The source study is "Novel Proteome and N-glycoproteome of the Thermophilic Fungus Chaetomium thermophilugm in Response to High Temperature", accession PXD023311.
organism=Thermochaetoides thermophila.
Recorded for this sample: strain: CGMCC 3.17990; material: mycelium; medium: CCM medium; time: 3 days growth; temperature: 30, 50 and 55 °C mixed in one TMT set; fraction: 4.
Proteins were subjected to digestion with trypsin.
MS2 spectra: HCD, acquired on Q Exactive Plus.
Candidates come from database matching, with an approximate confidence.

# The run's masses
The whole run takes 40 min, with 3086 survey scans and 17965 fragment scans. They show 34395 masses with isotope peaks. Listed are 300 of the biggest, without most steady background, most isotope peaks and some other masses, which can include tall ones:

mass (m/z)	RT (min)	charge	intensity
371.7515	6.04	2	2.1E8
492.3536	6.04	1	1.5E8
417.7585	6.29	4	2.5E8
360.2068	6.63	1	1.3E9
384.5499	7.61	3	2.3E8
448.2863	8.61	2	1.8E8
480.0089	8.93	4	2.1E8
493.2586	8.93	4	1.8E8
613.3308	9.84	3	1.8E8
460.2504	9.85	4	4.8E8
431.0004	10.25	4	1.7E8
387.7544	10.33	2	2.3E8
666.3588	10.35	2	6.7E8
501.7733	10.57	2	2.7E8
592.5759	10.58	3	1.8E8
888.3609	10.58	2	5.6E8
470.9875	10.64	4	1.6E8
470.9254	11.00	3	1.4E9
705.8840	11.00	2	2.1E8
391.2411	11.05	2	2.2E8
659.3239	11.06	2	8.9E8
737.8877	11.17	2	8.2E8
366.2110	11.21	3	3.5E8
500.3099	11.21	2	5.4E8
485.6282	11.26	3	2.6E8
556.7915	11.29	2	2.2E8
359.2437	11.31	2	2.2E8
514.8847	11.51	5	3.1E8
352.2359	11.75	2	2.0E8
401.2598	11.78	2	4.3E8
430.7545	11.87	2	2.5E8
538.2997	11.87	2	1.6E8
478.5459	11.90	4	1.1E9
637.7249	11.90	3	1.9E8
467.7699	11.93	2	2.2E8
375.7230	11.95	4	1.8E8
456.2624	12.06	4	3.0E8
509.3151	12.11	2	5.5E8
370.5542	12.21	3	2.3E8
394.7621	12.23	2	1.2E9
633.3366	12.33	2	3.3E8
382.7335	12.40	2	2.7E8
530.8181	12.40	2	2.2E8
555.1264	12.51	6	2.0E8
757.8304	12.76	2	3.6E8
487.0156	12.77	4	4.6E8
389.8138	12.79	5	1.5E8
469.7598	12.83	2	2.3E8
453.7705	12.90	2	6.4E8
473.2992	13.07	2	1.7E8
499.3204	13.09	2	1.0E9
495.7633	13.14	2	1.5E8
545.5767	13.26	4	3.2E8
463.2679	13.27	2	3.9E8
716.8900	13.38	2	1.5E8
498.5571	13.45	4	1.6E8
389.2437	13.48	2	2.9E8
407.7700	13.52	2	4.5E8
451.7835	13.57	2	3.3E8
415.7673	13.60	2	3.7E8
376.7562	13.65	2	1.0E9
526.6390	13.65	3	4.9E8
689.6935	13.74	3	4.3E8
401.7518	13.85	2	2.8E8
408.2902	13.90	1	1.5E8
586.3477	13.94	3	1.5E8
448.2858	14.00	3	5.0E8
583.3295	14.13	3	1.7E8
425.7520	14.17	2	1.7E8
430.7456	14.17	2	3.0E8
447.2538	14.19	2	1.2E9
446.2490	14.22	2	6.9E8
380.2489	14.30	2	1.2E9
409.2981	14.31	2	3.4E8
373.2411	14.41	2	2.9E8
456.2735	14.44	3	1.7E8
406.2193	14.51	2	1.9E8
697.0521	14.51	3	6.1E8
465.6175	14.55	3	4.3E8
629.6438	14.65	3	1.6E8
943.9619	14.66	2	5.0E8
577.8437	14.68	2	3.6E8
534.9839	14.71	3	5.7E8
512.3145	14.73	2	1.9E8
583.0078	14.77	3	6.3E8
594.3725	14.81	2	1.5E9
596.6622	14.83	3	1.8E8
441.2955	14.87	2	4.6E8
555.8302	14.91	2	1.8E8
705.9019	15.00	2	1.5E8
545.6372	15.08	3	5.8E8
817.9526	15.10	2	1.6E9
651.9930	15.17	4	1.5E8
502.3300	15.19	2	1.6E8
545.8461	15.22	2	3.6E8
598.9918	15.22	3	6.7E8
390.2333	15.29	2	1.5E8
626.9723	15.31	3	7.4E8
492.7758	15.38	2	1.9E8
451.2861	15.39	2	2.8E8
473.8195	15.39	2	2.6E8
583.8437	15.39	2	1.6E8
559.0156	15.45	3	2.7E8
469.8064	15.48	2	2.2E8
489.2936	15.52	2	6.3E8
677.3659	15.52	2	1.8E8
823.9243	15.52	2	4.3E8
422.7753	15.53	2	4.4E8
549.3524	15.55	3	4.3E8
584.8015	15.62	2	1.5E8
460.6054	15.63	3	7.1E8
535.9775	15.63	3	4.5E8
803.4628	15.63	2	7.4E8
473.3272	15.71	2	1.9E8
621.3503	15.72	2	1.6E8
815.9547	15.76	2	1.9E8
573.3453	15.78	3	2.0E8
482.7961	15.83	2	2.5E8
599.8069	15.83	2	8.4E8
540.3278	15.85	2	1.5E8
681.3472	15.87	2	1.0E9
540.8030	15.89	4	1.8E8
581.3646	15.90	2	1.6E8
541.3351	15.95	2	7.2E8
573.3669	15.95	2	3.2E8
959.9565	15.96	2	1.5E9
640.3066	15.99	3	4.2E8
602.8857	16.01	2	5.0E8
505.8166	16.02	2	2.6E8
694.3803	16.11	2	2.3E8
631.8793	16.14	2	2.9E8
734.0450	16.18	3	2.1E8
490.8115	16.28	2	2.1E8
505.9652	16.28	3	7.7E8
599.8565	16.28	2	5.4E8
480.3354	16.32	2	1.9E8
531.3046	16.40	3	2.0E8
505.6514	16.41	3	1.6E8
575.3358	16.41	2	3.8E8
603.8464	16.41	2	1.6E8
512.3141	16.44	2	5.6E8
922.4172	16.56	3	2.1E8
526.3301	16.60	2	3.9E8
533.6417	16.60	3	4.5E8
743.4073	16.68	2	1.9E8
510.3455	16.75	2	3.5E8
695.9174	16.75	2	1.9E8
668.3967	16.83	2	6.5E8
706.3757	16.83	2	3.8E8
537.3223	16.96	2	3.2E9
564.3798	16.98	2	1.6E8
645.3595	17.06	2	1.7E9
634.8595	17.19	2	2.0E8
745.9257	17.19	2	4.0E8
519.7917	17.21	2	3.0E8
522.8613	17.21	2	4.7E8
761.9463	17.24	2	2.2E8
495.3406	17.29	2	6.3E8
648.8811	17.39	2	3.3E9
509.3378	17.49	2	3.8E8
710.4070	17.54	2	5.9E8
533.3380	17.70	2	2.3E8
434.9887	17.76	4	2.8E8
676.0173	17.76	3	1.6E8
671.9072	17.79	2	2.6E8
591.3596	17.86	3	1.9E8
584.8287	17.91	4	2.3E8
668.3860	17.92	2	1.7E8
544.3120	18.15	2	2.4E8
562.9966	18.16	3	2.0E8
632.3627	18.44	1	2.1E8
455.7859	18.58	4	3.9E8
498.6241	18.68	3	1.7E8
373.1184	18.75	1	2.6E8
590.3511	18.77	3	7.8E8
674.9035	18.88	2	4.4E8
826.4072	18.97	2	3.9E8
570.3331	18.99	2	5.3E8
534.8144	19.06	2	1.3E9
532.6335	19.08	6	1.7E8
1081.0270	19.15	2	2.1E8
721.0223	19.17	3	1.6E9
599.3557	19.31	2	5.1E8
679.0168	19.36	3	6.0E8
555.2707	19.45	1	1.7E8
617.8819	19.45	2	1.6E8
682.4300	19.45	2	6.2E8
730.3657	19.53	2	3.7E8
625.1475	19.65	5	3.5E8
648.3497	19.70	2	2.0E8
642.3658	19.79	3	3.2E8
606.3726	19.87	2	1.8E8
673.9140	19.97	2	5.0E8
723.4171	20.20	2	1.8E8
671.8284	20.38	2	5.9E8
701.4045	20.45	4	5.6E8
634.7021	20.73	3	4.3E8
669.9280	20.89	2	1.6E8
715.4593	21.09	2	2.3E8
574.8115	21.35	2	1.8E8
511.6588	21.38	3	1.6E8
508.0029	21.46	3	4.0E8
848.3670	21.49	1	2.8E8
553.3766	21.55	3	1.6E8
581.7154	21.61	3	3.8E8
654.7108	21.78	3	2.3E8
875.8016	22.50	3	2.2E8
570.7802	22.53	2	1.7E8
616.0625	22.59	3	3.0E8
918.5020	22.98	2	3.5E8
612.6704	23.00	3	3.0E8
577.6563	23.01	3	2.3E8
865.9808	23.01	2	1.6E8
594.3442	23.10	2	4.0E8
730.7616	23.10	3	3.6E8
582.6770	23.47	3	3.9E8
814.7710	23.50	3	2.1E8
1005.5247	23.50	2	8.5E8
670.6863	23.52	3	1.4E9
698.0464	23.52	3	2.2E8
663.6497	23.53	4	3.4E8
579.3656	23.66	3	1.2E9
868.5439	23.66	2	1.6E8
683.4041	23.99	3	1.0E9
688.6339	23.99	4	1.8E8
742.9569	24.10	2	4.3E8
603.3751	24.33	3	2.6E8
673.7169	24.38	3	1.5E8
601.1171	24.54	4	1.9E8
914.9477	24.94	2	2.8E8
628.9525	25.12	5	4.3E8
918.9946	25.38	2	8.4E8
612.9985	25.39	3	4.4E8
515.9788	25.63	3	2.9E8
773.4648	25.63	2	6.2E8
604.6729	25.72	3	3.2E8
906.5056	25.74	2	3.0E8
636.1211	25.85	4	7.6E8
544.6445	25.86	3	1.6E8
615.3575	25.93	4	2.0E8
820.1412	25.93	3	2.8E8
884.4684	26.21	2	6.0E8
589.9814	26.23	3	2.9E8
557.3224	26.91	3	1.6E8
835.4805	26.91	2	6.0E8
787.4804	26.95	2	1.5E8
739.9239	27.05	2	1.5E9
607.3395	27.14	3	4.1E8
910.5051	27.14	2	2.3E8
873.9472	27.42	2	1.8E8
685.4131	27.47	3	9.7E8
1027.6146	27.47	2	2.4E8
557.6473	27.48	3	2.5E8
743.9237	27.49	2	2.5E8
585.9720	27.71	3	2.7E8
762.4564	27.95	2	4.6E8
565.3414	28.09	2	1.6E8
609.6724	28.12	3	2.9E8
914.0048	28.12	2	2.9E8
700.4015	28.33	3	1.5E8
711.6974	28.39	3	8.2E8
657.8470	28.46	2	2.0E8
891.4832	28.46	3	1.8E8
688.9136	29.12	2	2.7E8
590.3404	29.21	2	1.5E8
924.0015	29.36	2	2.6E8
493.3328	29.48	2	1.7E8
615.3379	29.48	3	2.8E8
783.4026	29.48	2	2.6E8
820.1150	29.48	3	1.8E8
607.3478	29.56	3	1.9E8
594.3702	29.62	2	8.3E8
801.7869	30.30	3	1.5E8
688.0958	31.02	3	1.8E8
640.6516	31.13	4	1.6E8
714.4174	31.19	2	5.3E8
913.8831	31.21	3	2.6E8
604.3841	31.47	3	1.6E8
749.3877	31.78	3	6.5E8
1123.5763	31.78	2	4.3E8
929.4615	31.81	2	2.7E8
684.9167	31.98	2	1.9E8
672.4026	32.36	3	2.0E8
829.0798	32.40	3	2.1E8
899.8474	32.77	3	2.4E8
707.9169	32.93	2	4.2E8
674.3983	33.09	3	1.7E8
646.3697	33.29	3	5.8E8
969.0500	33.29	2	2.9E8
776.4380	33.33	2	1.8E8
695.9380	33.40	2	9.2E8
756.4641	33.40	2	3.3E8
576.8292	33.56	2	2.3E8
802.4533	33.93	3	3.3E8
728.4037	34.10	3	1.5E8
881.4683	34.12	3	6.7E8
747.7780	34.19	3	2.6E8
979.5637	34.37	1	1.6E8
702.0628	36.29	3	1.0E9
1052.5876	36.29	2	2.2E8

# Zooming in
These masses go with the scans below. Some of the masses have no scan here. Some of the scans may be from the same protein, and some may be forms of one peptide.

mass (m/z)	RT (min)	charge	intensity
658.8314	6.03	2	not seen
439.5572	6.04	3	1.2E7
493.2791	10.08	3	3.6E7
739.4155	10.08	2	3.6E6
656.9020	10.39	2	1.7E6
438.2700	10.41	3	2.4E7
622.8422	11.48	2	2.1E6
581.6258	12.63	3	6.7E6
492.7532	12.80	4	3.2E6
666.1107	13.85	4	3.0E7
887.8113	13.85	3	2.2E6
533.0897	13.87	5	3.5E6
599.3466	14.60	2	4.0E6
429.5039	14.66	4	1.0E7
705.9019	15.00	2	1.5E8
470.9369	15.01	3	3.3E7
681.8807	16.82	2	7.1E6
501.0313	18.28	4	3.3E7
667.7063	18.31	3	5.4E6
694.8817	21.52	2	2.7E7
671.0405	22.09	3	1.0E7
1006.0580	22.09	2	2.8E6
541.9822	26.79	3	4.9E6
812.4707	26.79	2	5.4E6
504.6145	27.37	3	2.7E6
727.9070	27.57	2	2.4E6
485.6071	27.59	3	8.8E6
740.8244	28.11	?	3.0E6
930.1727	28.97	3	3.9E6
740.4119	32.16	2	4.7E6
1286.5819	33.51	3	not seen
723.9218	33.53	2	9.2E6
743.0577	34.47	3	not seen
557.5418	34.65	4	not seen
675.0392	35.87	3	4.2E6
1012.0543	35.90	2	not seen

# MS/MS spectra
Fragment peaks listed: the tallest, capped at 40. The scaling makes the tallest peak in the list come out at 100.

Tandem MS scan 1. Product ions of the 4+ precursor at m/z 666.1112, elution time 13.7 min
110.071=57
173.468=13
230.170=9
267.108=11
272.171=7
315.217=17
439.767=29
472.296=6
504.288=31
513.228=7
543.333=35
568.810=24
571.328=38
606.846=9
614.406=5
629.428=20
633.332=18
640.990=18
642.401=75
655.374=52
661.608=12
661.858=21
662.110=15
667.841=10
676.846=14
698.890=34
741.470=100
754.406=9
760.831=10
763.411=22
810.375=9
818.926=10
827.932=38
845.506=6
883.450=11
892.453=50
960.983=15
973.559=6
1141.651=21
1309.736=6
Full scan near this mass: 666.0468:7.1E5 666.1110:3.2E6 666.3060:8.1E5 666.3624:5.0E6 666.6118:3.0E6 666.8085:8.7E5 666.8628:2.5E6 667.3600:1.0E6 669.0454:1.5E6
Best hit: [TMT6plex]-ELAVVHEEESPAPAQTDK[TMT6plex]PR, probability 99%
Peak assignments:
741.470,b5
642.401,b4
110.071,immonium H
655.374,y10²⁺
892.453,y14²⁺
571.328,y8²⁺
827.932,y13²⁺
543.333,b3
698.890,y11²⁺
504.288,b7²⁺
439.767,b6²⁺
568.810,b8²⁺
763.411,y12²⁺
661.858,prec-NH3⁴⁺
1141.651,y8
629.428,y3
640.990,y15³⁺
633.332,b9²⁺
315.217,y3²⁺
960.983,y15²⁺
662.110,prec-NH3⁴⁺ 13C
676.846,b10²⁺
661.608,prec-H2O⁴⁺
883.450,y14-H2O²⁺
267.108,int(HE)
667.841,b10-H2O²⁺
818.926,y13-H2O²⁺
230.170,cleaved tag
606.846,y9²⁺
754.406,y12-H2O²⁺
272.171,y2
513.228,int(PAQTD)
1309.736,y10
472.296,b2
845.506,y5
973.559,y6
614.406,a4

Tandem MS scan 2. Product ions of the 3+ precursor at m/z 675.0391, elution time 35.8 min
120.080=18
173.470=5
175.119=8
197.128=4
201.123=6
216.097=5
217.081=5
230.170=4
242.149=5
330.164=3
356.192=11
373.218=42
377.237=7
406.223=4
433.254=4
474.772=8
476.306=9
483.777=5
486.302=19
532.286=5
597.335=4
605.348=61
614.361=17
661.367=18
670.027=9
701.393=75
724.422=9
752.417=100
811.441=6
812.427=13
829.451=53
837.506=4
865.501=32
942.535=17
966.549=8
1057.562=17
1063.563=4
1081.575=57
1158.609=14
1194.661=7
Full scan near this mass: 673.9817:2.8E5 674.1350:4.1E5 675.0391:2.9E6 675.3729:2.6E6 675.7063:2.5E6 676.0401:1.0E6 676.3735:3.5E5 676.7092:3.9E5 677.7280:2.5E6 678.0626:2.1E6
Best hit: [TMT6plex]-FVEFLTDLQSQLPTR, probability 99%
Peak assignments:
752.417,b4
701.393,y6
605.348,b3
1081.575,b7
829.451,y7
373.218,y3
865.501,b5
486.302,y4
120.080,immonium F
614.361,y5
942.535,y8
1057.562,y9
1158.609,y10
812.427,y7-NH3
356.192,y3-NH3
476.306,b2
724.422,a4
175.119,y1
966.549,b6
377.237,b1
1194.661,b8
811.441,y7-H2O
217.081,int(TD)
216.097,int(QS)
242.149,int(LQ)
1063.563,b7-H2O
837.506,a5
230.170,cleaved tag
597.335,y5-NH3
406.223,y7-H2O²⁺
330.164,int(LTD)

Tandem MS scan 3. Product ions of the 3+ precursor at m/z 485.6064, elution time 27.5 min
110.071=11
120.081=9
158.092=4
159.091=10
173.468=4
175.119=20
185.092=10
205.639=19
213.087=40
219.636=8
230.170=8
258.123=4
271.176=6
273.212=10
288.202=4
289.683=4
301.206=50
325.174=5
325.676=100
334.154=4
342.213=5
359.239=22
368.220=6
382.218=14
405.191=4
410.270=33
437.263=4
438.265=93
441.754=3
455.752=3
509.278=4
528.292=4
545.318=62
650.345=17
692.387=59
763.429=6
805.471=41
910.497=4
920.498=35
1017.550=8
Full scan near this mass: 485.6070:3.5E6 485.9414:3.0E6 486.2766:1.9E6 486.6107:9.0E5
Best hit: [TMT6plex]-AHPDLFWALR, probability 99%
Peak assignments:
325.676,b4²⁺
438.265,b2
545.318,y4
692.387,y5
301.206,b1
805.471,y6
213.087,int(PD)
920.498,y7
410.270,a2
359.239,y3
175.119,y1
650.345,b4
382.218,b5²⁺
110.071,immonium H
159.091,immonium W
273.212,a1
185.092,int(PD-CO)
120.081,immonium F
1017.550,y8
230.170,cleaved tag
219.636,b2²⁺
271.176,y2-NH3
763.429,b5
342.213,y3-NH3
288.202,y2
528.292,y4-NH3
509.278,y8²⁺
405.191,int(FWA)
334.154,int(FW)
910.497,b6
158.092,y1-NH3
258.123,int(WA)
455.752,b6²⁺

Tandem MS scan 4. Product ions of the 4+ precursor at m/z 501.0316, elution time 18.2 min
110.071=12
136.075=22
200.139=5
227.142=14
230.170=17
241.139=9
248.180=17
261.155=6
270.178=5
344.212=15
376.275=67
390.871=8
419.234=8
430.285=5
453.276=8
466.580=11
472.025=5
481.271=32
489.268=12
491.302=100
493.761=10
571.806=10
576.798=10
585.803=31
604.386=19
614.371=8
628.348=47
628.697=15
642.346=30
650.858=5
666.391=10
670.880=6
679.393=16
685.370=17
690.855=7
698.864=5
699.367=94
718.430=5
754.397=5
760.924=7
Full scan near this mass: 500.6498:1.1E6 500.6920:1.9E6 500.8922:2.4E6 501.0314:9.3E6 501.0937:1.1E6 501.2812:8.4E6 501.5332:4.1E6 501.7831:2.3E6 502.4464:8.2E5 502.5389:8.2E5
Best hit: [TMT6plex]-NHYWRPSINIDK[TMT6plex], probability 99%
Peak assignments:
491.302,y2
699.367,b9²⁺
376.275,y1
481.271,b2
585.803,b7²⁺
642.346,b8²⁺
136.075,immonium Y
604.386,y3
230.170,cleaved tag
679.393,y9²⁺
344.212,b1
110.071,immonium H
466.580,b9³⁺
576.798,b7-H2O²⁺
493.761,b5²⁺
241.139,b2²⁺
453.276,a2
390.871,b7³⁺
760.924,y10²⁺
690.855,b9-NH3²⁺
670.880,y9-NH3²⁺
718.430,y4

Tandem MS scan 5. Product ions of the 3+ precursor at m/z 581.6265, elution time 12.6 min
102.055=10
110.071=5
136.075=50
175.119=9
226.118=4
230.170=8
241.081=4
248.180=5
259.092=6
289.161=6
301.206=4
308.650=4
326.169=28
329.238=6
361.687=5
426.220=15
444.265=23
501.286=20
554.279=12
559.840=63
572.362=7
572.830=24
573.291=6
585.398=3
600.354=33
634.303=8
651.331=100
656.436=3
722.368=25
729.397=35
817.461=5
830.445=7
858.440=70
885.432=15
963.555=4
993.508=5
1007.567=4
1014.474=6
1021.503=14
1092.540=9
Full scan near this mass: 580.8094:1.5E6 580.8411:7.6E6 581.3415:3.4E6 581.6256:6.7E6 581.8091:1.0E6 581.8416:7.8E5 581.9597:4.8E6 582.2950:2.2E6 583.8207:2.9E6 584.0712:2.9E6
Best hit: [TMT6plex]-VN[Deamidated]GVEEYAPQHNR, probability 99%
Peak assignments:
651.331,y5
858.440,b6
136.075,immonium Y
729.397,b5
600.354,b4
326.169,y5²⁺
722.368,y6
444.265,b2
501.286,b3
885.432,y7
426.220,y3
1021.503,b7
554.279,y4
102.055,immonium E
175.119,y1
1092.540,b8
230.170,cleaved tag
634.303,y5-NH3
572.362,a4
830.445,a6
329.238,b1
1014.474,y8
259.092,int(EE)
289.161,y2
361.687,y6²⁺
993.508,a7
110.071,immonium H
226.118,int(PQ)
241.081,int(EE-H2O)

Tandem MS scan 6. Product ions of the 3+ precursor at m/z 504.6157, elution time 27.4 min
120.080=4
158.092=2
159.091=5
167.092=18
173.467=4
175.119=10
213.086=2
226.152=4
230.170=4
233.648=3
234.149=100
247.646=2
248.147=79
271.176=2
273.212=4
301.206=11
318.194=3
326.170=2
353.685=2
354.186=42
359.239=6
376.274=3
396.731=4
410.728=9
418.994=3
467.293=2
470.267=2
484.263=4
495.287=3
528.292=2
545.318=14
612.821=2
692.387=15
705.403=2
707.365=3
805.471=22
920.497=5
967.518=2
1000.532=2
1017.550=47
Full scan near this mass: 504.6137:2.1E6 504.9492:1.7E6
Relative to scan 3, the neutral mass is about 57.03 Da heavier. The peaks in common include scan 3's b1, y1, y3, y4, y5, y6, y7 and y8. Moved by the same mass, divided by the ion's charge: that scan's b2 to 495.287, b2²⁺ to 248.147, b4 to 707.365, b4²⁺ to 354.186, b5²⁺ to 410.728.
Best hit: [TMT6plex]-AH[Carbamidomethyl]PDLFWALR, probability 90%
Peak assignments:
248.147,b2²⁺
1017.550,y8
354.186,b4²⁺
805.471,y6
692.387,y5
545.318,y4
301.206,b1
175.119,y1
410.728,b5²⁺
359.239,y3
920.497,y7
159.091,immonium W
230.170,cleaved tag
484.263,b6²⁺
273.212,a1
120.080,immonium F
495.287,b2
707.365,b4
326.170,int(PDL)
213.086,int(PD)
271.176,y2-NH3
467.293,a2
967.518,b6
158.092,y1-NH3
528.292,y4-NH3
612.821,b8²⁺
1000.532,y8-NH3

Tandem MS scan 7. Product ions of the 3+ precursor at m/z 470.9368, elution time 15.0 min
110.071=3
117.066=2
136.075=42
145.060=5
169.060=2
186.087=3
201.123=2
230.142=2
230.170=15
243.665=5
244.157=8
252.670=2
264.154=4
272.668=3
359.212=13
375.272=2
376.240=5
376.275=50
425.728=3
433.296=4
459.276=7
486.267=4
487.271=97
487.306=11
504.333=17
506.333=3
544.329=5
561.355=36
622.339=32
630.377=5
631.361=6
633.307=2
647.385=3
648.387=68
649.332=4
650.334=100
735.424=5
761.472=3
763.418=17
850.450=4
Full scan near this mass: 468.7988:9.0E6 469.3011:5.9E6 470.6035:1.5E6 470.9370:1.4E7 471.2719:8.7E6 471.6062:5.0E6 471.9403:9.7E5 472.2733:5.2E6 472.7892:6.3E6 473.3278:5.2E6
Best hit: [TMT6plex]-EQYLSGQK[TMT6plex], probability 99%
Peak assignments:
650.334,b3
487.271,b2
648.387,y4
376.275,y1
136.075,immonium Y
561.355,y3
622.339,a3
504.333,y2
763.418,b4
230.170,cleaved tag
359.212,b1
487.306,y2-NH3
244.157,y2-NH3²⁺
459.276,a2
631.361,y4-NH3
735.424,a4
544.329,y3-NH3
145.060,int(SG)
630.377,y4-H2O
850.450,b5
272.668,y3-NH3²⁺
186.087,int(GQ)
761.472,y5
252.670,y2²⁺
201.123,int(LS)
633.307,b3-NH3
117.066,int(SG-CO)

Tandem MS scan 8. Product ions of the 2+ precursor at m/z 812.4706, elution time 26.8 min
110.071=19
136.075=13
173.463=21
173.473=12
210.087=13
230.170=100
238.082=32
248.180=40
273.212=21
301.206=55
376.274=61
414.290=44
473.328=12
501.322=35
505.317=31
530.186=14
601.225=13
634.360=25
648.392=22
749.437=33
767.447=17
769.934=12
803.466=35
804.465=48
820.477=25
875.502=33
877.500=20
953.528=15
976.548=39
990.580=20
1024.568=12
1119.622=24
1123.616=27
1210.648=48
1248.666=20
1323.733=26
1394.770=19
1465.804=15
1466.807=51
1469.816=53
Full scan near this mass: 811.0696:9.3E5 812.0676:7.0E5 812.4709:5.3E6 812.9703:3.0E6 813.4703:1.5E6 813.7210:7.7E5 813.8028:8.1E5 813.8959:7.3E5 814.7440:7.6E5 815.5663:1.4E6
Best hit: [TMT6plex]-ALSFTAGLEEK[TMT6plex], probability 99%
Peak assignments:
230.170,cleaved tag
376.274,y1
301.206,b1
804.465,y5
1210.648,y9
414.290,b2
976.548,y7
501.322,b3
803.466,prec-H2O²⁺
749.437,b5
875.502,y6
505.317,y2
1123.616,y8
1323.733,y10
820.477,b6
634.360,y3
1119.622,b9
648.392,b4
273.212,a1
877.500,b7
1248.666,b10
990.580,b8
473.328,a3

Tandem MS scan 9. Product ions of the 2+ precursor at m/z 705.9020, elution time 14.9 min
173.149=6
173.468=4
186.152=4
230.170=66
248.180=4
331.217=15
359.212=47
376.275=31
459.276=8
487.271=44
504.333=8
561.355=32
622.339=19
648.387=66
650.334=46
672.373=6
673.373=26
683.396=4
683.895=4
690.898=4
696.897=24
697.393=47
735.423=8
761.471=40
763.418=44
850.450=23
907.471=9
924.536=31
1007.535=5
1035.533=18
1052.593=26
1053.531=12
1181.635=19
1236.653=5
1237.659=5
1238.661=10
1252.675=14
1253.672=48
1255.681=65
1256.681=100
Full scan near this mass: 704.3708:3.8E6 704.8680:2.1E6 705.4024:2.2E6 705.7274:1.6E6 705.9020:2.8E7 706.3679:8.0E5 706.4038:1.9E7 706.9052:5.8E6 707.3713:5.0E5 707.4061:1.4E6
The same neutral mass as scan 7, in a different charge state and at about the same time. The peaks in common include that scan's b3, b4, b5, y1, y2, y3, y4 and y5.
Best hit: [TMT6plex]-EQYLSGQK[TMT6plex], probability 99%
Peak assignments:
648.387,y4
230.170,cleaved tag
697.393,prec-NH3²⁺
359.212,b1
650.334,b3
763.418,b4
487.271,b2
761.471,y5
561.355,y3
924.536,y6
376.275,y1
1052.593,y7
696.897,prec-H2O²⁺
850.450,b5
622.339,a3
1035.533,b7
331.217,a1
907.471,b6
459.276,a2
735.423,a4
504.333,y2
1007.535,a7

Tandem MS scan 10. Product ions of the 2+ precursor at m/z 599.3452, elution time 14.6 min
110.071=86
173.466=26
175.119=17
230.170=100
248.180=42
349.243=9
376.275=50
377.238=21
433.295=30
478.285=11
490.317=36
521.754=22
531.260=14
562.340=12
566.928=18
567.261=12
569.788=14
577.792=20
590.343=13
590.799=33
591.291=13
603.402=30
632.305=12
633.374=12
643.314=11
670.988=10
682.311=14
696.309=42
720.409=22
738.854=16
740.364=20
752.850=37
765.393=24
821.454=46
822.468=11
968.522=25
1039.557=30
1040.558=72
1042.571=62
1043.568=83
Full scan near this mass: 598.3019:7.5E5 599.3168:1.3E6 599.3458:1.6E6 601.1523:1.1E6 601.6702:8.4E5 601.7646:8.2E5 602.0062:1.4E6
Best hit: [TMT6plex]-FTSAEGK[TMT6plex], probability 99%
Peak assignments:
230.170,cleaved tag
376.275,y1
821.454,y6
433.295,y2
765.393,b5
720.409,y5
377.238,b1
590.343,prec-H2O²⁺
633.374,y4
562.340,y3
478.285,b2
349.243,a1

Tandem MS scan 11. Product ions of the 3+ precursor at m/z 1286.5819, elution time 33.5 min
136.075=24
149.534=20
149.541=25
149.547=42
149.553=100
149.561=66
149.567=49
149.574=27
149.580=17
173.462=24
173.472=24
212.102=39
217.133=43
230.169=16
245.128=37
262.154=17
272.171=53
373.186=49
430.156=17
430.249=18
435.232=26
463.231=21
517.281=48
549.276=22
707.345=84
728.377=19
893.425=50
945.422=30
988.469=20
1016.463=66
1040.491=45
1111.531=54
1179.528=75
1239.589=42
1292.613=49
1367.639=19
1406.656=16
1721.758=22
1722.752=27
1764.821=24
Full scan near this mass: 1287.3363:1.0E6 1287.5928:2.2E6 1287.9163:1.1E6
Best hit: [TMT6plex]-EASPNGC[Carbamidomethyl]AYINEADPFQPNWQQAFWGTNYPR, probability 90%
Peak assignments:
707.345,y6
1179.528,b9
1016.463,b8
1111.531,y9
272.171,y2
893.425,y7
1292.613,b10
373.186,int(PFQ)
517.281,b3
1040.491,y8
217.133,int(PF-CO)
1239.589,y10
212.102,int(PN)
245.128,int(PF)
945.422,b7
1722.752,b14 13C
435.232,y3
1764.821,y14
136.075,immonium Y
1721.758,b14
549.276,y4
988.469,a8
728.377,b5
1367.639,y11
430.249,b2
430.156,int(NEAD)
230.169,cleaved tag
1406.656,b11

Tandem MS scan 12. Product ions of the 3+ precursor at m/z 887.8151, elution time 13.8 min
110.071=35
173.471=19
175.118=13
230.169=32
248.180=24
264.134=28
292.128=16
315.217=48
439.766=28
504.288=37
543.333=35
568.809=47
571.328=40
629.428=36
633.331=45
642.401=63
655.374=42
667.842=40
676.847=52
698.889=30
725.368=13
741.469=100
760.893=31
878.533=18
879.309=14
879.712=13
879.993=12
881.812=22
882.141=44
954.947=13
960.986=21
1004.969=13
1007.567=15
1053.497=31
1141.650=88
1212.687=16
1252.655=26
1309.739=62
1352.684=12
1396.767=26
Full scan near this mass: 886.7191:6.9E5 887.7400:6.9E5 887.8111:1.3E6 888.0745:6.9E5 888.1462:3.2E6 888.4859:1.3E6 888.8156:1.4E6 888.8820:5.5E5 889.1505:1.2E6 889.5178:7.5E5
The same neutral mass as scan 1, in a different charge state and at about the same time. Recurring here: scan 1's y3, y3²⁺, y8, y8²⁺, y10, y10²⁺, y11²⁺ and y15²⁺.
Best hit: [TMT6plex]-ELAVVHEEESPAPAQTDK[TMT6plex]PR, probability 99%
Peak assignments:
741.469,b5
1141.650,y8
642.401,b4
1309.739,y10
676.847,b10²⁺
315.217,y3²⁺
568.809,b8²⁺
633.331,b9²⁺
882.141,prec-NH3³⁺
655.374,y10²⁺
571.328,y8²⁺
667.842,b10-H2O²⁺
504.288,b7²⁺
629.428,y3
110.071,immonium H
543.333,b3
230.169,cleaved tag
760.893,b12²⁺
698.889,y11²⁺
439.766,b6²⁺
1396.767,y11
881.812,prec-H2O³⁺
960.986,y15²⁺
878.533,b6
1212.687,y9
1007.567,b7
725.368,b11²⁺
175.118,y1
1352.684,b10

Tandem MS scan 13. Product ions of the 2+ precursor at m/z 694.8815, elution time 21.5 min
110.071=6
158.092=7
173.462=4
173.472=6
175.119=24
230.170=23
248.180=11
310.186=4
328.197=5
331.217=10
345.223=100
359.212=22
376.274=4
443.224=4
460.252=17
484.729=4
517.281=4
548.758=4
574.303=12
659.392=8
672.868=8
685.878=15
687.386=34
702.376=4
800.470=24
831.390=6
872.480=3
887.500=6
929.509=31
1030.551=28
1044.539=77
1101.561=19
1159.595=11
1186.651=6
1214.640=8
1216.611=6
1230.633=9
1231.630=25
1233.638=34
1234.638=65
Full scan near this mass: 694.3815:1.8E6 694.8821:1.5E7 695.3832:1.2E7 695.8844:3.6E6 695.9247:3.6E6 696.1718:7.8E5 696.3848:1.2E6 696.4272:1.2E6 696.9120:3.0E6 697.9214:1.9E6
Best hit: [TMT6plex]-ETGGLLEDGLR, probability 99%
Peak assignments:
345.223,y3
1044.539,b8
687.386,b5
929.509,b7
1030.551,y10
175.119,y1
800.470,b6
230.170,cleaved tag
359.212,b1
1101.561,b9
685.878,prec-H2O²⁺
574.303,b4
331.217,a1
1214.640,b10
659.392,a5
158.092,y1-NH3
1186.651,a10
328.197,y3-NH3
517.281,b3
443.224,y4-NH3
702.376,y6
872.480,y8

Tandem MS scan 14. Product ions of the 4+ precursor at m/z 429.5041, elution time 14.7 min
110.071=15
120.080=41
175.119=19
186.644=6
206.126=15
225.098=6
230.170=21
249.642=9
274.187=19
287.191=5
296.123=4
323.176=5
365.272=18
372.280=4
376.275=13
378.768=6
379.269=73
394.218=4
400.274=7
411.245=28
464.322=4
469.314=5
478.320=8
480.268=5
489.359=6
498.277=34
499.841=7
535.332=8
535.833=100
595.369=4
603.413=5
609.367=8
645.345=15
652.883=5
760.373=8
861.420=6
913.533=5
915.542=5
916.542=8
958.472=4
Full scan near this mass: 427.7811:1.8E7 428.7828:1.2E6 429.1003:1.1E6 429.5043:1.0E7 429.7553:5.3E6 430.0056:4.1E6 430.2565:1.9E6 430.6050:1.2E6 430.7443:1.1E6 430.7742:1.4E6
Best hit: [TMT6plex]-GIK[TMT6plex]PTDFSHVR, probability 99%
Peak assignments:
535.833,b6²⁺
379.269,b3²⁺
120.080,immonium F
498.277,y4
411.245,y3
230.170,cleaved tag
274.187,y2
175.119,y1
110.071,immonium H
206.126,y3²⁺
645.345,y5
249.642,y4²⁺
760.373,y6
609.367,b7²⁺
478.320,b5²⁺
400.274,b2
225.098,int(SH)
861.420,y7
469.314,b5-H2O²⁺
287.191,b1
480.268,y4-H2O
652.883,b8²⁺
323.176,y5²⁺
372.280,a2
958.472,y8
394.218,y3-NH3

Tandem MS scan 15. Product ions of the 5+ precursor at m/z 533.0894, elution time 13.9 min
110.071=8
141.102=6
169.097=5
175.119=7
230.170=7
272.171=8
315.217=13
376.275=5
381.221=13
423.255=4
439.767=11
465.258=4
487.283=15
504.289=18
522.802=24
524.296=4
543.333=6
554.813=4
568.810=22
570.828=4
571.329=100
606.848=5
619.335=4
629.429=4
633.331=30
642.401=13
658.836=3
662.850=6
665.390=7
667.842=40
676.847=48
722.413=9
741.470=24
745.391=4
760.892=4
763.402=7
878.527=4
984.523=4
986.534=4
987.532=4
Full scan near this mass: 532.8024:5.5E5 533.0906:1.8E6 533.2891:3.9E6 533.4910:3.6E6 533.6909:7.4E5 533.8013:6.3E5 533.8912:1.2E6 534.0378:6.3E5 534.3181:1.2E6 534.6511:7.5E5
The same neutral mass as scan 1, at another charge and at about the same time. Shared peaks include that scan's b8²⁺, b9²⁺, b10²⁺, y2, y3, y3²⁺, y8²⁺ and y9²⁺.
Best hit: [TMT6plex]-ELAVVHEEESPAPAQTDK[TMT6plex]PR, probability 99%
Peak assignments:
571.329,y8²⁺
676.847,b10²⁺
667.842,b10-H2O²⁺
633.331,b9²⁺
522.802,y7²⁺
741.470,b5
568.810,b8²⁺
504.289,b7²⁺
487.283,y6²⁺
381.221,y8³⁺
642.401,b4
315.217,y3²⁺
439.767,b6²⁺
110.071,immonium H
272.171,y2
230.170,cleaved tag
175.119,y1
141.102,int(PA-CO)
543.333,b3
606.848,y9²⁺
169.097,int(PA)
760.892,b12²⁺
423.255,y5²⁺
878.527,b6
629.429,y3

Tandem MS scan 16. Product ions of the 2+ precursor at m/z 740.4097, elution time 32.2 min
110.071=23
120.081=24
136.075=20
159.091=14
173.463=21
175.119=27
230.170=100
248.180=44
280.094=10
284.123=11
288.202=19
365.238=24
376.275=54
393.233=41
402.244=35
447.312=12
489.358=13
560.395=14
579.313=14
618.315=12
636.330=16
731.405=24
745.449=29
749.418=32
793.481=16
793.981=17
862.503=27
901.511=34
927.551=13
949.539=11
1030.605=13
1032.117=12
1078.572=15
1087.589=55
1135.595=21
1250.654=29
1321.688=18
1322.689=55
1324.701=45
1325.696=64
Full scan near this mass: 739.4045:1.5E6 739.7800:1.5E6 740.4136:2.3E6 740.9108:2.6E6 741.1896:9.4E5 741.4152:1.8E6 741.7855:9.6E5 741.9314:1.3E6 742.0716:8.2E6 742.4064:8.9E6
Best hit: [TMT6plex]-YWGLISEGLGR, probability 99%
Peak assignments:
230.170,cleaved tag
1087.589,y10
393.233,b1
402.244,y4
901.511,y9
749.418,b4
862.503,b5
175.119,y1
365.238,a1
731.405,y7
1135.595,b8
136.075,immonium Y
636.330,b3
1078.572,b7
579.313,b2
159.091,immonium W
618.315,y6
949.539,b6

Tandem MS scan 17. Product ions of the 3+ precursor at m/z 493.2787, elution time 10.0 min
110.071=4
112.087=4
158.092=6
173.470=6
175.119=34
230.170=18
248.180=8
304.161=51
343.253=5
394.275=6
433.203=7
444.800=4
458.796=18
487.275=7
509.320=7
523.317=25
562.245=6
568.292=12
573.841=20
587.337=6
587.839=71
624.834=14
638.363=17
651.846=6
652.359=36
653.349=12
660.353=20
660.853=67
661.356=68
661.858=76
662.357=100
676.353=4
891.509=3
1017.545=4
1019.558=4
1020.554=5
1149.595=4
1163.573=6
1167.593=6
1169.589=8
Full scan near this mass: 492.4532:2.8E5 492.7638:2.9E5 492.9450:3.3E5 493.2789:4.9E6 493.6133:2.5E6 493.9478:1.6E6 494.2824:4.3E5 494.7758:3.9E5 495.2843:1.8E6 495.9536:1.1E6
Best hit: [TMT6plex]-LSK[TMT6plex]EEEER, probability 99%
Peak assignments:
587.839,b6²⁺
304.161,y2
652.359,b7²⁺
175.119,y1
523.317,b5²⁺
458.796,b4²⁺
230.170,cleaved tag
568.292,y7²⁺
433.203,y3
487.275,prec-H2O³⁺
394.275,b3²⁺
562.245,y4
158.092,y1-NH3
343.253,b1
112.087,immonium R-NH3

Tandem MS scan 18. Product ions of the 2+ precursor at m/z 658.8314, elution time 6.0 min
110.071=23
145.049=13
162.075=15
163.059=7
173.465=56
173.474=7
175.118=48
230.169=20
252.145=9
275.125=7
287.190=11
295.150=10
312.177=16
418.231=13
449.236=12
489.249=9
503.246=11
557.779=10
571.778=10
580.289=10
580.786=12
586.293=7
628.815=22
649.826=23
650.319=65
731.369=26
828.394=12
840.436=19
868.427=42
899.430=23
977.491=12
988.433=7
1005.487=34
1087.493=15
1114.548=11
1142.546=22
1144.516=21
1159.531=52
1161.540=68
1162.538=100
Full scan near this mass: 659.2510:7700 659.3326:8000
Best hit: [TMT6plex]-GMAGGQHHHR, probability 99%
Peak assignments:
650.319,prec-NH3²⁺
175.118,y1
868.427,b7
1005.487,b8
731.369,b6
649.826,prec-H2O²⁺
110.071,immonium H
899.430,y8
1142.546,b9
230.169,cleaved tag
840.436,a7
312.177,y2
418.231,b2
828.394,y7
977.491,a8
449.236,y3
287.190,b1
1114.548,a9
503.246,b8²⁺
571.778,b9²⁺
295.150,y2-NH3
275.125,int(HH)
586.293,y4

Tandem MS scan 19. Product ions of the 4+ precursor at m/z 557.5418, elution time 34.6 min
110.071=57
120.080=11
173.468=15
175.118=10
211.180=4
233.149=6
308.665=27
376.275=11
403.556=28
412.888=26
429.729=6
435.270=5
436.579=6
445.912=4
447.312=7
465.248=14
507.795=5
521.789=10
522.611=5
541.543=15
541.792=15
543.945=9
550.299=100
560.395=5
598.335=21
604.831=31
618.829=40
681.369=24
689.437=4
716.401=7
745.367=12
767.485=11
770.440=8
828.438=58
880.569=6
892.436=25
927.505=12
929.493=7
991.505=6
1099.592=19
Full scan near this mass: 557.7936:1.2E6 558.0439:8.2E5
Best hit: [TMT6plex]-RDDLEALGHVFM[Oxidation]YFLR, probability 99%
Peak assignments:
550.299,b8²⁺
828.438,y6-CH4SO
110.071,immonium H
618.829,b9²⁺
308.665,b3²⁺
412.888,b9³⁺
892.436,y6
681.369,y5-CH4SO
598.335,y4
1099.592,b8
541.543,prec-CH4SO⁴⁺
541.792,prec-CH4SO⁴⁺ 13C
465.248,b6²⁺
745.367,y5
927.505,y7-CH4SO
120.080,immonium F
521.789,b7²⁺
175.118,y1
543.945,b12³⁺
929.493,b6
991.505,y7
429.729,b5²⁺
435.270,y3
445.912,b10³⁺

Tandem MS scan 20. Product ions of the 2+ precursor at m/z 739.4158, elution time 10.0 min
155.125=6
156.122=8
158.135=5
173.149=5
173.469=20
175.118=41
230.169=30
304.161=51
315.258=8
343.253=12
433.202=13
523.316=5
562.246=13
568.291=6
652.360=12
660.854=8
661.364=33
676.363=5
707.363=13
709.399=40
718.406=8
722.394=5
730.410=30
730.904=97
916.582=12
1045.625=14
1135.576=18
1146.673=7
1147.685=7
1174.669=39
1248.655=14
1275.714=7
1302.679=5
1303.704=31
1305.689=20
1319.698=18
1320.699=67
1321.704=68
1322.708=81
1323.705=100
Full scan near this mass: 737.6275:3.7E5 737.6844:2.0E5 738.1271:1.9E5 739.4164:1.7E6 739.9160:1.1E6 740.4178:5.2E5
The same neutral mass as scan 17, in a different charge state and at about the same time. Shared peaks include scan 17's b1, b5²⁺, b7²⁺, y1, y2, y3, y4 and y7²⁺.
Best hit: [TMT6plex]-LSK[TMT6plex]EEEER, probability 99%
Peak assignments:
730.904,prec-NH3²⁺
304.161,y2
175.118,y1
1174.669,b6
1303.704,b7
230.169,cleaved tag
730.410,prec-H2O²⁺
1135.576,y7
1045.625,b5
562.246,y4
433.202,y3
916.582,b4
343.253,b1
652.360,b7²⁺
315.258,a1
1147.685,a6 13C
1146.673,a6
1275.714,a7
568.291,y7²⁺
523.316,b5²⁺

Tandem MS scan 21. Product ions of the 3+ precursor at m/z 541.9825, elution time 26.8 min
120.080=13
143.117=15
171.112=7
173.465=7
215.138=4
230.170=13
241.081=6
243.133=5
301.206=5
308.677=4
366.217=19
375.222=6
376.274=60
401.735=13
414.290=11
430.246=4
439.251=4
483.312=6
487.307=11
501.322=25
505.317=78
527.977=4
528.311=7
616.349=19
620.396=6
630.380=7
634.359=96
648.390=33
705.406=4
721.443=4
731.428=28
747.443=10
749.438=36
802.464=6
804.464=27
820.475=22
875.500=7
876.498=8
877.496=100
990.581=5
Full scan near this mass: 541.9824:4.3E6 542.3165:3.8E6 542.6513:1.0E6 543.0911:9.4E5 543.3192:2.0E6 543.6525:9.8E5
Same neutral mass as scan 8, at another charge and at about the same time. Shared peaks include that scan's b6, b7, b8, y1, y2, y3, y5 and y6.
Best hit: [TMT6plex]-ALSFTAGLEEK[TMT6plex], probability 99%
Peak assignments:
877.496,b7
634.359,y3
505.317,y2
376.274,y1
749.438,b5
648.390,b4
731.428,b5-H2O
804.464,y5
501.322,b3
820.475,b6
616.349,y3-H2O
143.117,int(GL-CO)
230.170,cleaved tag
120.080,immonium F
414.290,b2
487.307,y2-H2O
747.443,y4
171.112,int(GL)
630.380,b4-H2O
875.500,y6
620.396,a4
483.312,b3-H2O
802.464,b6-H2O
301.206,b1
243.133,int(LE)
990.581,b8
721.443,a5
215.138,int(LE-CO)
308.677,y3-H2O²⁺

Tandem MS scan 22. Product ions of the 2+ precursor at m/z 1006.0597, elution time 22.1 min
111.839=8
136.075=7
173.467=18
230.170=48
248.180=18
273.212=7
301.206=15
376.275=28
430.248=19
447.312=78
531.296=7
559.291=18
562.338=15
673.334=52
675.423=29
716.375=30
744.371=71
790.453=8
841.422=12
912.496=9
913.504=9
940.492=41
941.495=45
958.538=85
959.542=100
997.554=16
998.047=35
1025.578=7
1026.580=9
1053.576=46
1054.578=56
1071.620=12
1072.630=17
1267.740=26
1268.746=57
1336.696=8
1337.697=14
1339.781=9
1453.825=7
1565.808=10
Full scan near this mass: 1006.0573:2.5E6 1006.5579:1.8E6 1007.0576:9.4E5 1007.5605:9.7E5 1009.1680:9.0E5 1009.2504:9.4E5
Best hit: [TMT6plex]-AEENAPVIPADIDAK[TMT6plex], probability 99%
Peak assignments:
959.542,y7 13C
958.538,y7
447.312,y2
744.371,b5
1054.578,b8 13C
673.334,b4
230.170,cleaved tag
1053.576,b8
941.495,b7 13C
940.492,b7
716.375,a5
675.423,y4
376.275,y1
1267.740,y10
430.248,b2
559.291,b3
301.206,b1
562.338,y3
841.422,b6
1071.620,y8
913.504,a7 13C
1026.580,a8 13C
912.496,a7
1336.696,b11
790.453,y5
1025.578,a8
273.212,a1
531.296,a3

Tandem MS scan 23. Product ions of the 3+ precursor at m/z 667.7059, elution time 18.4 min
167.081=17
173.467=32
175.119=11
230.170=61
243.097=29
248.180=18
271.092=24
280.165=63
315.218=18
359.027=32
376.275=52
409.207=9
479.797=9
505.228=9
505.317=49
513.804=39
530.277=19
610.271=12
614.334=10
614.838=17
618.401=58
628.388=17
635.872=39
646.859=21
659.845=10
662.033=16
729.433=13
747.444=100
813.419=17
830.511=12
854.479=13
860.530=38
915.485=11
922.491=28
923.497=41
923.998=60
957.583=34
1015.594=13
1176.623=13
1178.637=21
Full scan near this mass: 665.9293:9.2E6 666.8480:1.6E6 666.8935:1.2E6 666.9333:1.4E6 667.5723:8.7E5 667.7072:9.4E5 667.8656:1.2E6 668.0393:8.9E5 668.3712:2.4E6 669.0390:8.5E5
Best hit: [TMT6plex]-NHYWRPSINIDK[TMT6plex], probability 60%
Peak assignments:
230.170,cleaved tag
376.275,y1
813.419,b11²⁺
662.033,prec-NH3³⁺
1015.594,y7

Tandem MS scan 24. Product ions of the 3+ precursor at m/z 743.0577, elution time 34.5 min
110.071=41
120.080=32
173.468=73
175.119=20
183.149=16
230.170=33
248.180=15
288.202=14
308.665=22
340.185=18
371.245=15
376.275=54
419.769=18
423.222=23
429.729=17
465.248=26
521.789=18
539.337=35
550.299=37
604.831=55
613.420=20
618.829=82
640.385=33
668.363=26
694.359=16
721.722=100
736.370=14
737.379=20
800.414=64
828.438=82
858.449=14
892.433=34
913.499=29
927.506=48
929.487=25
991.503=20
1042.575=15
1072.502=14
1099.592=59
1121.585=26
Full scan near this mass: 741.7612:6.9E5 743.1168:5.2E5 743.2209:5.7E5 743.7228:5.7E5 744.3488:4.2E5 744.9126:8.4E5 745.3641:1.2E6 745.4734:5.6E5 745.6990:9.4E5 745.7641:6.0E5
Same neutral mass as scan 19, at another charge and at about the same time. Recurring here: that scan's b6²⁺, b7²⁺, b8, b8²⁺, b9²⁺, y1, y6 and y7.
Best hit: [TMT6plex]-RDDLEALGHVFM[Oxidation]YFLR, probability 99%
Peak assignments:
721.722,prec-CH4SO³⁺
828.438,y6-CH4SO
618.829,b9²⁺
1099.592,b8
927.506,y7-CH4SO
110.071,immonium H
550.299,b8²⁺
892.433,y6
230.170,cleaved tag
120.080,immonium F
1121.585,y9-CH4SO
465.248,b6²⁺
668.363,b10²⁺
929.487,b6
308.665,b3²⁺
737.379,prec-NH3³⁺
991.503,y7
175.119,y1
521.789,b7²⁺
429.729,b5²⁺
1042.575,b7
288.202,y2
858.449,b5

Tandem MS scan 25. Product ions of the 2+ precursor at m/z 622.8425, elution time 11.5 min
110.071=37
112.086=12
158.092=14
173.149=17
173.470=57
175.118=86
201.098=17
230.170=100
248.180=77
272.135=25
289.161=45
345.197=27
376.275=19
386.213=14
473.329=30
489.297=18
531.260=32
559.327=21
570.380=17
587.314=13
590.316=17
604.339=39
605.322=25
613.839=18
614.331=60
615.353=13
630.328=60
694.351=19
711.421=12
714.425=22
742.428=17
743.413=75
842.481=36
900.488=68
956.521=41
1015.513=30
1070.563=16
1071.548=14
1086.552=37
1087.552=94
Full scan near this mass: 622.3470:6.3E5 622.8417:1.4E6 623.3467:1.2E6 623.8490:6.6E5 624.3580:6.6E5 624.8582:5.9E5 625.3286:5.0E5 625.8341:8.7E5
Best hit: [TMT6plex]-N[Deamidated]GEVIVNNR, probability 99%
Peak assignments:
230.170,cleaved tag
175.118,y1
743.413,b5
900.488,y8
630.328,b4
614.331,prec-NH3²⁺
289.161,y2
956.521,b7
842.481,b6
531.260,b3
345.197,b1
272.135,y2-NH3
714.425,y6
613.839,prec-H2O²⁺
1070.563,b8
158.092,y1-NH3
615.353,y5
112.086,immonium R-NH3

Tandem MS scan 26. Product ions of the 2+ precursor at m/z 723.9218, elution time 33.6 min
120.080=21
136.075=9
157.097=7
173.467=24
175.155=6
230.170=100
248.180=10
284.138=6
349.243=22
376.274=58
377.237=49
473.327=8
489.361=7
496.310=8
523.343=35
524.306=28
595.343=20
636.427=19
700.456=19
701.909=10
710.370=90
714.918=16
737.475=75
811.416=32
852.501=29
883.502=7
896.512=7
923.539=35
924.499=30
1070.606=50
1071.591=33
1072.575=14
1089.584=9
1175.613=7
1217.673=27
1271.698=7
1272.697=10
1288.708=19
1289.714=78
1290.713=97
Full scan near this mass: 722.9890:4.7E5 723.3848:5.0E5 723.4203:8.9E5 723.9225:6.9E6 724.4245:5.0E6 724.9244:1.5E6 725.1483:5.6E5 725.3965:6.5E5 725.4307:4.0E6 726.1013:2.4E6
Best hit: [TMT6plex]-FFADTLFK[TMT6plex], probability 99%
Peak assignments:
230.170,cleaved tag
710.370,b4
737.475,y4
376.274,y1
1070.606,y7
377.237,b1
923.539,y6
523.343,y2
811.416,b5
924.499,b6
852.501,y5
524.306,b2
349.243,a1
120.080,immonium F
595.343,b3
636.427,y3
714.918,prec-H2O²⁺
496.310,a2
896.512,a6

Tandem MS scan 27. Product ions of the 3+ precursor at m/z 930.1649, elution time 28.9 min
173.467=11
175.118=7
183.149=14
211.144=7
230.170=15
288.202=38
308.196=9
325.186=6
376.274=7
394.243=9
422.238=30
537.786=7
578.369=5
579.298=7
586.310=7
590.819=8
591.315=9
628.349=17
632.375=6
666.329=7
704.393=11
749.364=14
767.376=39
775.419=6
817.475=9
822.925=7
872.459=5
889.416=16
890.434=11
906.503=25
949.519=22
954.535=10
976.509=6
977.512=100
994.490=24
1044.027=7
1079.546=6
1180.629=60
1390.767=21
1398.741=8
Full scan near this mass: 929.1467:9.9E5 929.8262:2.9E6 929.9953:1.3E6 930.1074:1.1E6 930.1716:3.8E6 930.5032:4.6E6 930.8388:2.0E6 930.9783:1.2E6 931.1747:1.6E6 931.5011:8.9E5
Best hit: [TMT6plex]-GYESTPLPPLNPLPEHIITSDIR, probability 90%
Peak assignments:
977.512,b7
1180.629,y10
767.376,b5
288.202,y2
422.238,int(PPLN)
906.503,y16²⁺
949.519,a7
1390.767,y12
230.170,cleaved tag
749.364,b5-H2O
183.149,int(PL-CO)
704.393,y6
954.535,y8
308.196,int(PLP)
817.475,y7
591.315,y5
1398.741,b11
590.819,y10²⁺
579.298,b3
666.329,b4
175.118,y1
211.144,int(PL)
325.186,int(PLN)
632.375,int(PLPPLN)

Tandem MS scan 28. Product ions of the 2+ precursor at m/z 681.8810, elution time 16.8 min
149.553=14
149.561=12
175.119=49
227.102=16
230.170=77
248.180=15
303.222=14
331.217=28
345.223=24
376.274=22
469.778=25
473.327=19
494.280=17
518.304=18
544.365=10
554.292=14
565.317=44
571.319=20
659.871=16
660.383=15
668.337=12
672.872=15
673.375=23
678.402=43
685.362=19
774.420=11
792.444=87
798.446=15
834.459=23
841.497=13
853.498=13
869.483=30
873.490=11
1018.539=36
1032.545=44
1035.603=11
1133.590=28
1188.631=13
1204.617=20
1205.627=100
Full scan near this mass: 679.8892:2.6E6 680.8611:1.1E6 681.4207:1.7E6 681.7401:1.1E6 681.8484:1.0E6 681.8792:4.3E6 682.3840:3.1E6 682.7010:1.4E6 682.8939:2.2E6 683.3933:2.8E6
Best hit: [TMT6plex]-TYAINPEVAR, probability 99%
Peak assignments:
792.444,b5
230.170,cleaved tag
175.119,y1
565.317,b3
1032.545,y9
678.402,b4
1018.539,b7
869.483,y8
331.217,b1
345.223,y3
673.375,prec-H2O²⁺ 13C
571.319,y5
685.362,y6
494.280,b2
227.102,int(PE)
672.872,prec-H2O²⁺
798.446,y7
303.222,a1
554.292,y5-NH3
668.337,y6-NH3

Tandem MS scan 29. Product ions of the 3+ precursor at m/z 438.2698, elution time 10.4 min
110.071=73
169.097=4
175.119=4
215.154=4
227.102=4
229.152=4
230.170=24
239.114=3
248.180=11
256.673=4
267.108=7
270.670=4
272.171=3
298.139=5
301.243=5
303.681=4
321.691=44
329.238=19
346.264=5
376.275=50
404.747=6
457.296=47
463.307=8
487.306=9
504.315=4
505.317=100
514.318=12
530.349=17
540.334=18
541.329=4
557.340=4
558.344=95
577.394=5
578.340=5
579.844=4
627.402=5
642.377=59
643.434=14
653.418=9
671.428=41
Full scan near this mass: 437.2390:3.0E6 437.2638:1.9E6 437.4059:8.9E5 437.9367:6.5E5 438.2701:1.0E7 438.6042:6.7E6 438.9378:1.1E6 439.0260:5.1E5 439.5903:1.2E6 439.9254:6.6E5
Best hit: [TMT6plex]-VQTIHEK[TMT6plex], probability 99%
Peak assignments:
505.317,y2
558.344,b3
110.071,immonium H
642.377,y3
376.275,y1
457.296,b2
321.691,y3²⁺
671.428,b4
230.170,cleaved tag
329.238,b1
540.334,b3-H2O
530.349,a3
643.434,a4
487.306,y2-H2O
653.418,b4-H2O
267.108,int(HE)
404.747,b5²⁺
301.243,a1
239.114,int(HE-CO)

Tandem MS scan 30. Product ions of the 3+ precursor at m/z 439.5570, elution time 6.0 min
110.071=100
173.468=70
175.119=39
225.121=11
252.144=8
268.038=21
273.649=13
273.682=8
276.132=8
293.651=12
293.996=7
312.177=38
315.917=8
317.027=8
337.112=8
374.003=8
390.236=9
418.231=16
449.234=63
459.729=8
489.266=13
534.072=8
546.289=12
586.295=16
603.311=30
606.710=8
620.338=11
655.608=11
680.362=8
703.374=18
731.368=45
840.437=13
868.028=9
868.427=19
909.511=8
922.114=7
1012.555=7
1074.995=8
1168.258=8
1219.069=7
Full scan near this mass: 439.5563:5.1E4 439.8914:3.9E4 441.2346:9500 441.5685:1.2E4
Same neutral mass as scan 18, in a different charge state and at about the same time. Shared peaks include scan 18's b2, b6, b7, y1, y2, y3 and y4.
Best hit: [TMT6plex]-GMAGGQHHHR, probability 99%
Peak assignments:
110.071,immonium H
449.234,y3
731.368,b6
175.119,y1
312.177,y2
603.311,b5
868.427,b7
703.374,a6
586.295,y4
418.231,b2
489.266,b3
840.437,a7
546.289,b4
293.651,y4²⁺
225.121,y3²⁺
390.236,a2

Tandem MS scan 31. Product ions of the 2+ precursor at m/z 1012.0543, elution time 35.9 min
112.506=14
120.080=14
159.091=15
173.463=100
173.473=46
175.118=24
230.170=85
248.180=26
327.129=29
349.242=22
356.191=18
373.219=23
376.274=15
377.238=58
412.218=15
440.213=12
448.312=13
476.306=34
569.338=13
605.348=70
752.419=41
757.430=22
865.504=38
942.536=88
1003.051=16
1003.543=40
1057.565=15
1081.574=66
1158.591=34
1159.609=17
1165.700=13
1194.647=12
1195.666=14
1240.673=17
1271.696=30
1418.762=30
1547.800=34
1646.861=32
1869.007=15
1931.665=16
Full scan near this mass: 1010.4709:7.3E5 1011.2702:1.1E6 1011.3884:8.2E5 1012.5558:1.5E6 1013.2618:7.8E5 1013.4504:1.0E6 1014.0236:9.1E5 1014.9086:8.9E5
The same neutral mass as scan 2, in a different charge state and at about the same time. Shared peaks include that scan's b4, b5, b7, b8, y1, y3, y8 and y9.
Best hit: [TMT6plex]-FVEFLTDLQSQLPTR, probability 99%
Peak assignments:
942.536,y8
230.170,cleaved tag
605.348,b3
1081.574,b7
377.238,b1
752.419,b4
1003.543,prec-NH3²⁺
865.504,b5
1547.800,y13
476.306,b2
1646.861,y14
1271.696,y11
1418.762,y12
175.118,y1
373.219,y3
349.242,a1
356.191,y3-NH3
1003.051,prec-H2O²⁺
1057.565,y9
120.080,immonium F
448.312,a2
1194.647,b8

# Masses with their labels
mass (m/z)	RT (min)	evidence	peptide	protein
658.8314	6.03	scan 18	[TMT6plex]-GMAGGQHHHR	Large ribosomal subunit protein uL15 (G0SGT6)
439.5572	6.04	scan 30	[TMT6plex]-GMAGGQHHHR	Large ribosomal subunit protein uL15 (G0SGT6)
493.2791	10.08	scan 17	[TMT6plex]-LSK[TMT6plex]EEEER	ENTH domain-containing protein (G0SAK2)
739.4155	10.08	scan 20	[TMT6plex]-LSK[TMT6plex]EEEER	ENTH domain-containing protein (G0SAK2)
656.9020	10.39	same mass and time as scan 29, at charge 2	[TMT6plex]-VQTIHEK[TMT6plex]	non-specific serine/threonine protein kinase (G0S9A6)
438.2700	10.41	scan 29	[TMT6plex]-VQTIHEK[TMT6plex]	non-specific serine/threonine protein kinase (G0S9A6)
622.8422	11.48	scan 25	[TMT6plex]-N[Deamidated]GEVIVNNR	Probable acetate kinase (G0S0H4)
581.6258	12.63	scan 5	[TMT6plex]-VN[Deamidated]GVEEYAPQHNR	ENTH domain-containing protein (G0SAK2)
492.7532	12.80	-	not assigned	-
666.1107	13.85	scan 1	[TMT6plex]-ELAVVHEEESPAPAQTDK[TMT6plex]PR	NUP145
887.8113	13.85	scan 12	[TMT6plex]-ELAVVHEEESPAPAQTDK[TMT6plex]PR	NUP145
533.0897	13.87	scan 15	[TMT6plex]-ELAVVHEEESPAPAQTDK[TMT6plex]PR	NUP145
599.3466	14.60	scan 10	[TMT6plex]-FTSAEGK[TMT6plex]	Cell division control protein 73 C-terminal domain-containing protein (G0S5J5)
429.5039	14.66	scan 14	[TMT6plex]-GIK[TMT6plex]PTDFSHVR	Cell division control protein 73 C-terminal domain-containing protein (G0S5J5)
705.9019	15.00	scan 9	[TMT6plex]-EQYLSGQK[TMT6plex]	Large ribosomal subunit protein uL15 (G0SGT6)
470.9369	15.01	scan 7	[TMT6plex]-EQYLSGQK[TMT6plex]	Large ribosomal subunit protein uL15 (G0SGT6)
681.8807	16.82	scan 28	[TMT6plex]-TYAINPEVAR	Probable acetate kinase (G0S0H4)
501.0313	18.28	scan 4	[TMT6plex]-NHYWRPSINIDK[TMT6plex]	Large ribosomal subunit protein uL15 (G0SGT6)
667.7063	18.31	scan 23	[TMT6plex]-NHYWRPSINIDK[TMT6plex] (uncertain)	Large ribosomal subunit protein uL15 (G0SGT6), if the peptide is right
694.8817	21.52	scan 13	[TMT6plex]-ETGGLLEDGLR	Annexin (G0SAF7)
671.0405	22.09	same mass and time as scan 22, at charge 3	[TMT6plex]-AEENAPVIPADIDAK[TMT6plex]	Annexin (G0SAF7)
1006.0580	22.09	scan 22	[TMT6plex]-AEENAPVIPADIDAK[TMT6plex]	Annexin (G0SAF7)
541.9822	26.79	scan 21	[TMT6plex]-ALSFTAGLEEK[TMT6plex]	NUP145
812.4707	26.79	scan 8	[TMT6plex]-ALSFTAGLEEK[TMT6plex]	NUP145
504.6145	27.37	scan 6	[TMT6plex]-AH[Carbamidomethyl]PDLFWALR	FAD-binding PCMH-type domain-containing protein (G0SH96)
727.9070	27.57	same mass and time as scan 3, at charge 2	[TMT6plex]-AHPDLFWALR	FAD-binding PCMH-type domain-containing protein (G0SH96)
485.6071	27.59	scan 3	[TMT6plex]-AHPDLFWALR	FAD-binding PCMH-type domain-containing protein (G0SH96)
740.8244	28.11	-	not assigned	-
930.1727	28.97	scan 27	[TMT6plex]-GYESTPLPPLNPLPEHIITSDIR	Annexin (G0SAF7)
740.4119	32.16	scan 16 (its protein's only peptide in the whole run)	[TMT6plex]-YWGLISEGLGR	Uncharacterized protein (G0S1L5) (rests on one peptide)
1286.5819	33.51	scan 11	[TMT6plex]-EASPNGC[Carbamidomethyl]AYINEADPFQPNWQQAFWGTNYPR	FAD-binding PCMH-type domain-containing protein (G0SH96)
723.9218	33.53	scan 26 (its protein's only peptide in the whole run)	[TMT6plex]-FFADTLFK[TMT6plex]	Putative peptide chain release factor (G0SFE4) (rests on one peptide)
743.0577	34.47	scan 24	[TMT6plex]-RDDLEALGHVFM[Oxidation]YFLR	non-specific serine/threonine protein kinase (G0S9A6)
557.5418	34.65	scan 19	[TMT6plex]-RDDLEALGHVFM[Oxidation]YFLR	non-specific serine/threonine protein kinase (G0S9A6)
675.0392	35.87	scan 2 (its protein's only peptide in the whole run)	[TMT6plex]-FVEFLTDLQSQLPTR	Pre-mRNA-splicing factor (G0SFN9) (rests on one peptide)
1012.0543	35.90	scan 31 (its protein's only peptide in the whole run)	[TMT6plex]-FVEFLTDLQSQLPTR	Pre-mRNA-splicing factor (G0SFN9) (rests on one peptide)

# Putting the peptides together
- Scans 1, 8, 12, 15 and 21: 2 peptides of Nucleoporin NUP145 (NUP145, G0SAK3, Chaetomium thermophilum). These scans cover residues 832-851 and 1368-1378 of its 1793 residues.
- Scans 3, 6 and 11: 2 peptides of FAD-binding PCMH-type domain-containing protein (CTHT_0069200, G0SH96, Chaetomium thermophilum). These scans cover residues 296-305 and 535-565 of its 603 residues.
- Scans 4, 7, 9, 18 and 30: 3 peptides of Large ribosomal subunit protein uL15 (CTHT_0067510, G0SGT6, Chaetomium thermophilum). These scans cover residues 48-57, 81-92 and 103-110 of its 164 residues. Scan 23 may belong here too.
- Scans 5, 17 and 20: 2 peptides of ENTH domain-containing protein (CTHT_0042580, G0SAK2, Chaetomium thermophilum). These scans cover residues 153-165 and 222-229 of its 578 residues.
- Scans 10 and 14: 2 peptides of Cell division control protein 73 C-terminal domain-containing protein (CTHT_0033180, G0S5J5, Chaetomium thermophilum). These scans cover residues 58-64 and 187-197 of its 409 residues.
- Scans 13, 22 and 27: 3 peptides of Annexin (CTHT_0042110, G0SAF7, Chaetomium thermophilum). These scans cover residues 208-230, 283-293 and 374-388 of its 533 residues.
- Scans 19, 24 and 29: 2 peptides of non-specific serine/threonine protein kinase (CTHT_0045140, G0S9A6, Chaetomium thermophilum). These scans cover residues 106-112 and 185-200 of its 444 residues.
- Scans 25 and 28: 2 peptides of Probable acetate kinase (CTHT_0010030, G0S0H4, Chaetomium thermophilum). These scans cover residues 51-59 and 178-187 of its 431 residues.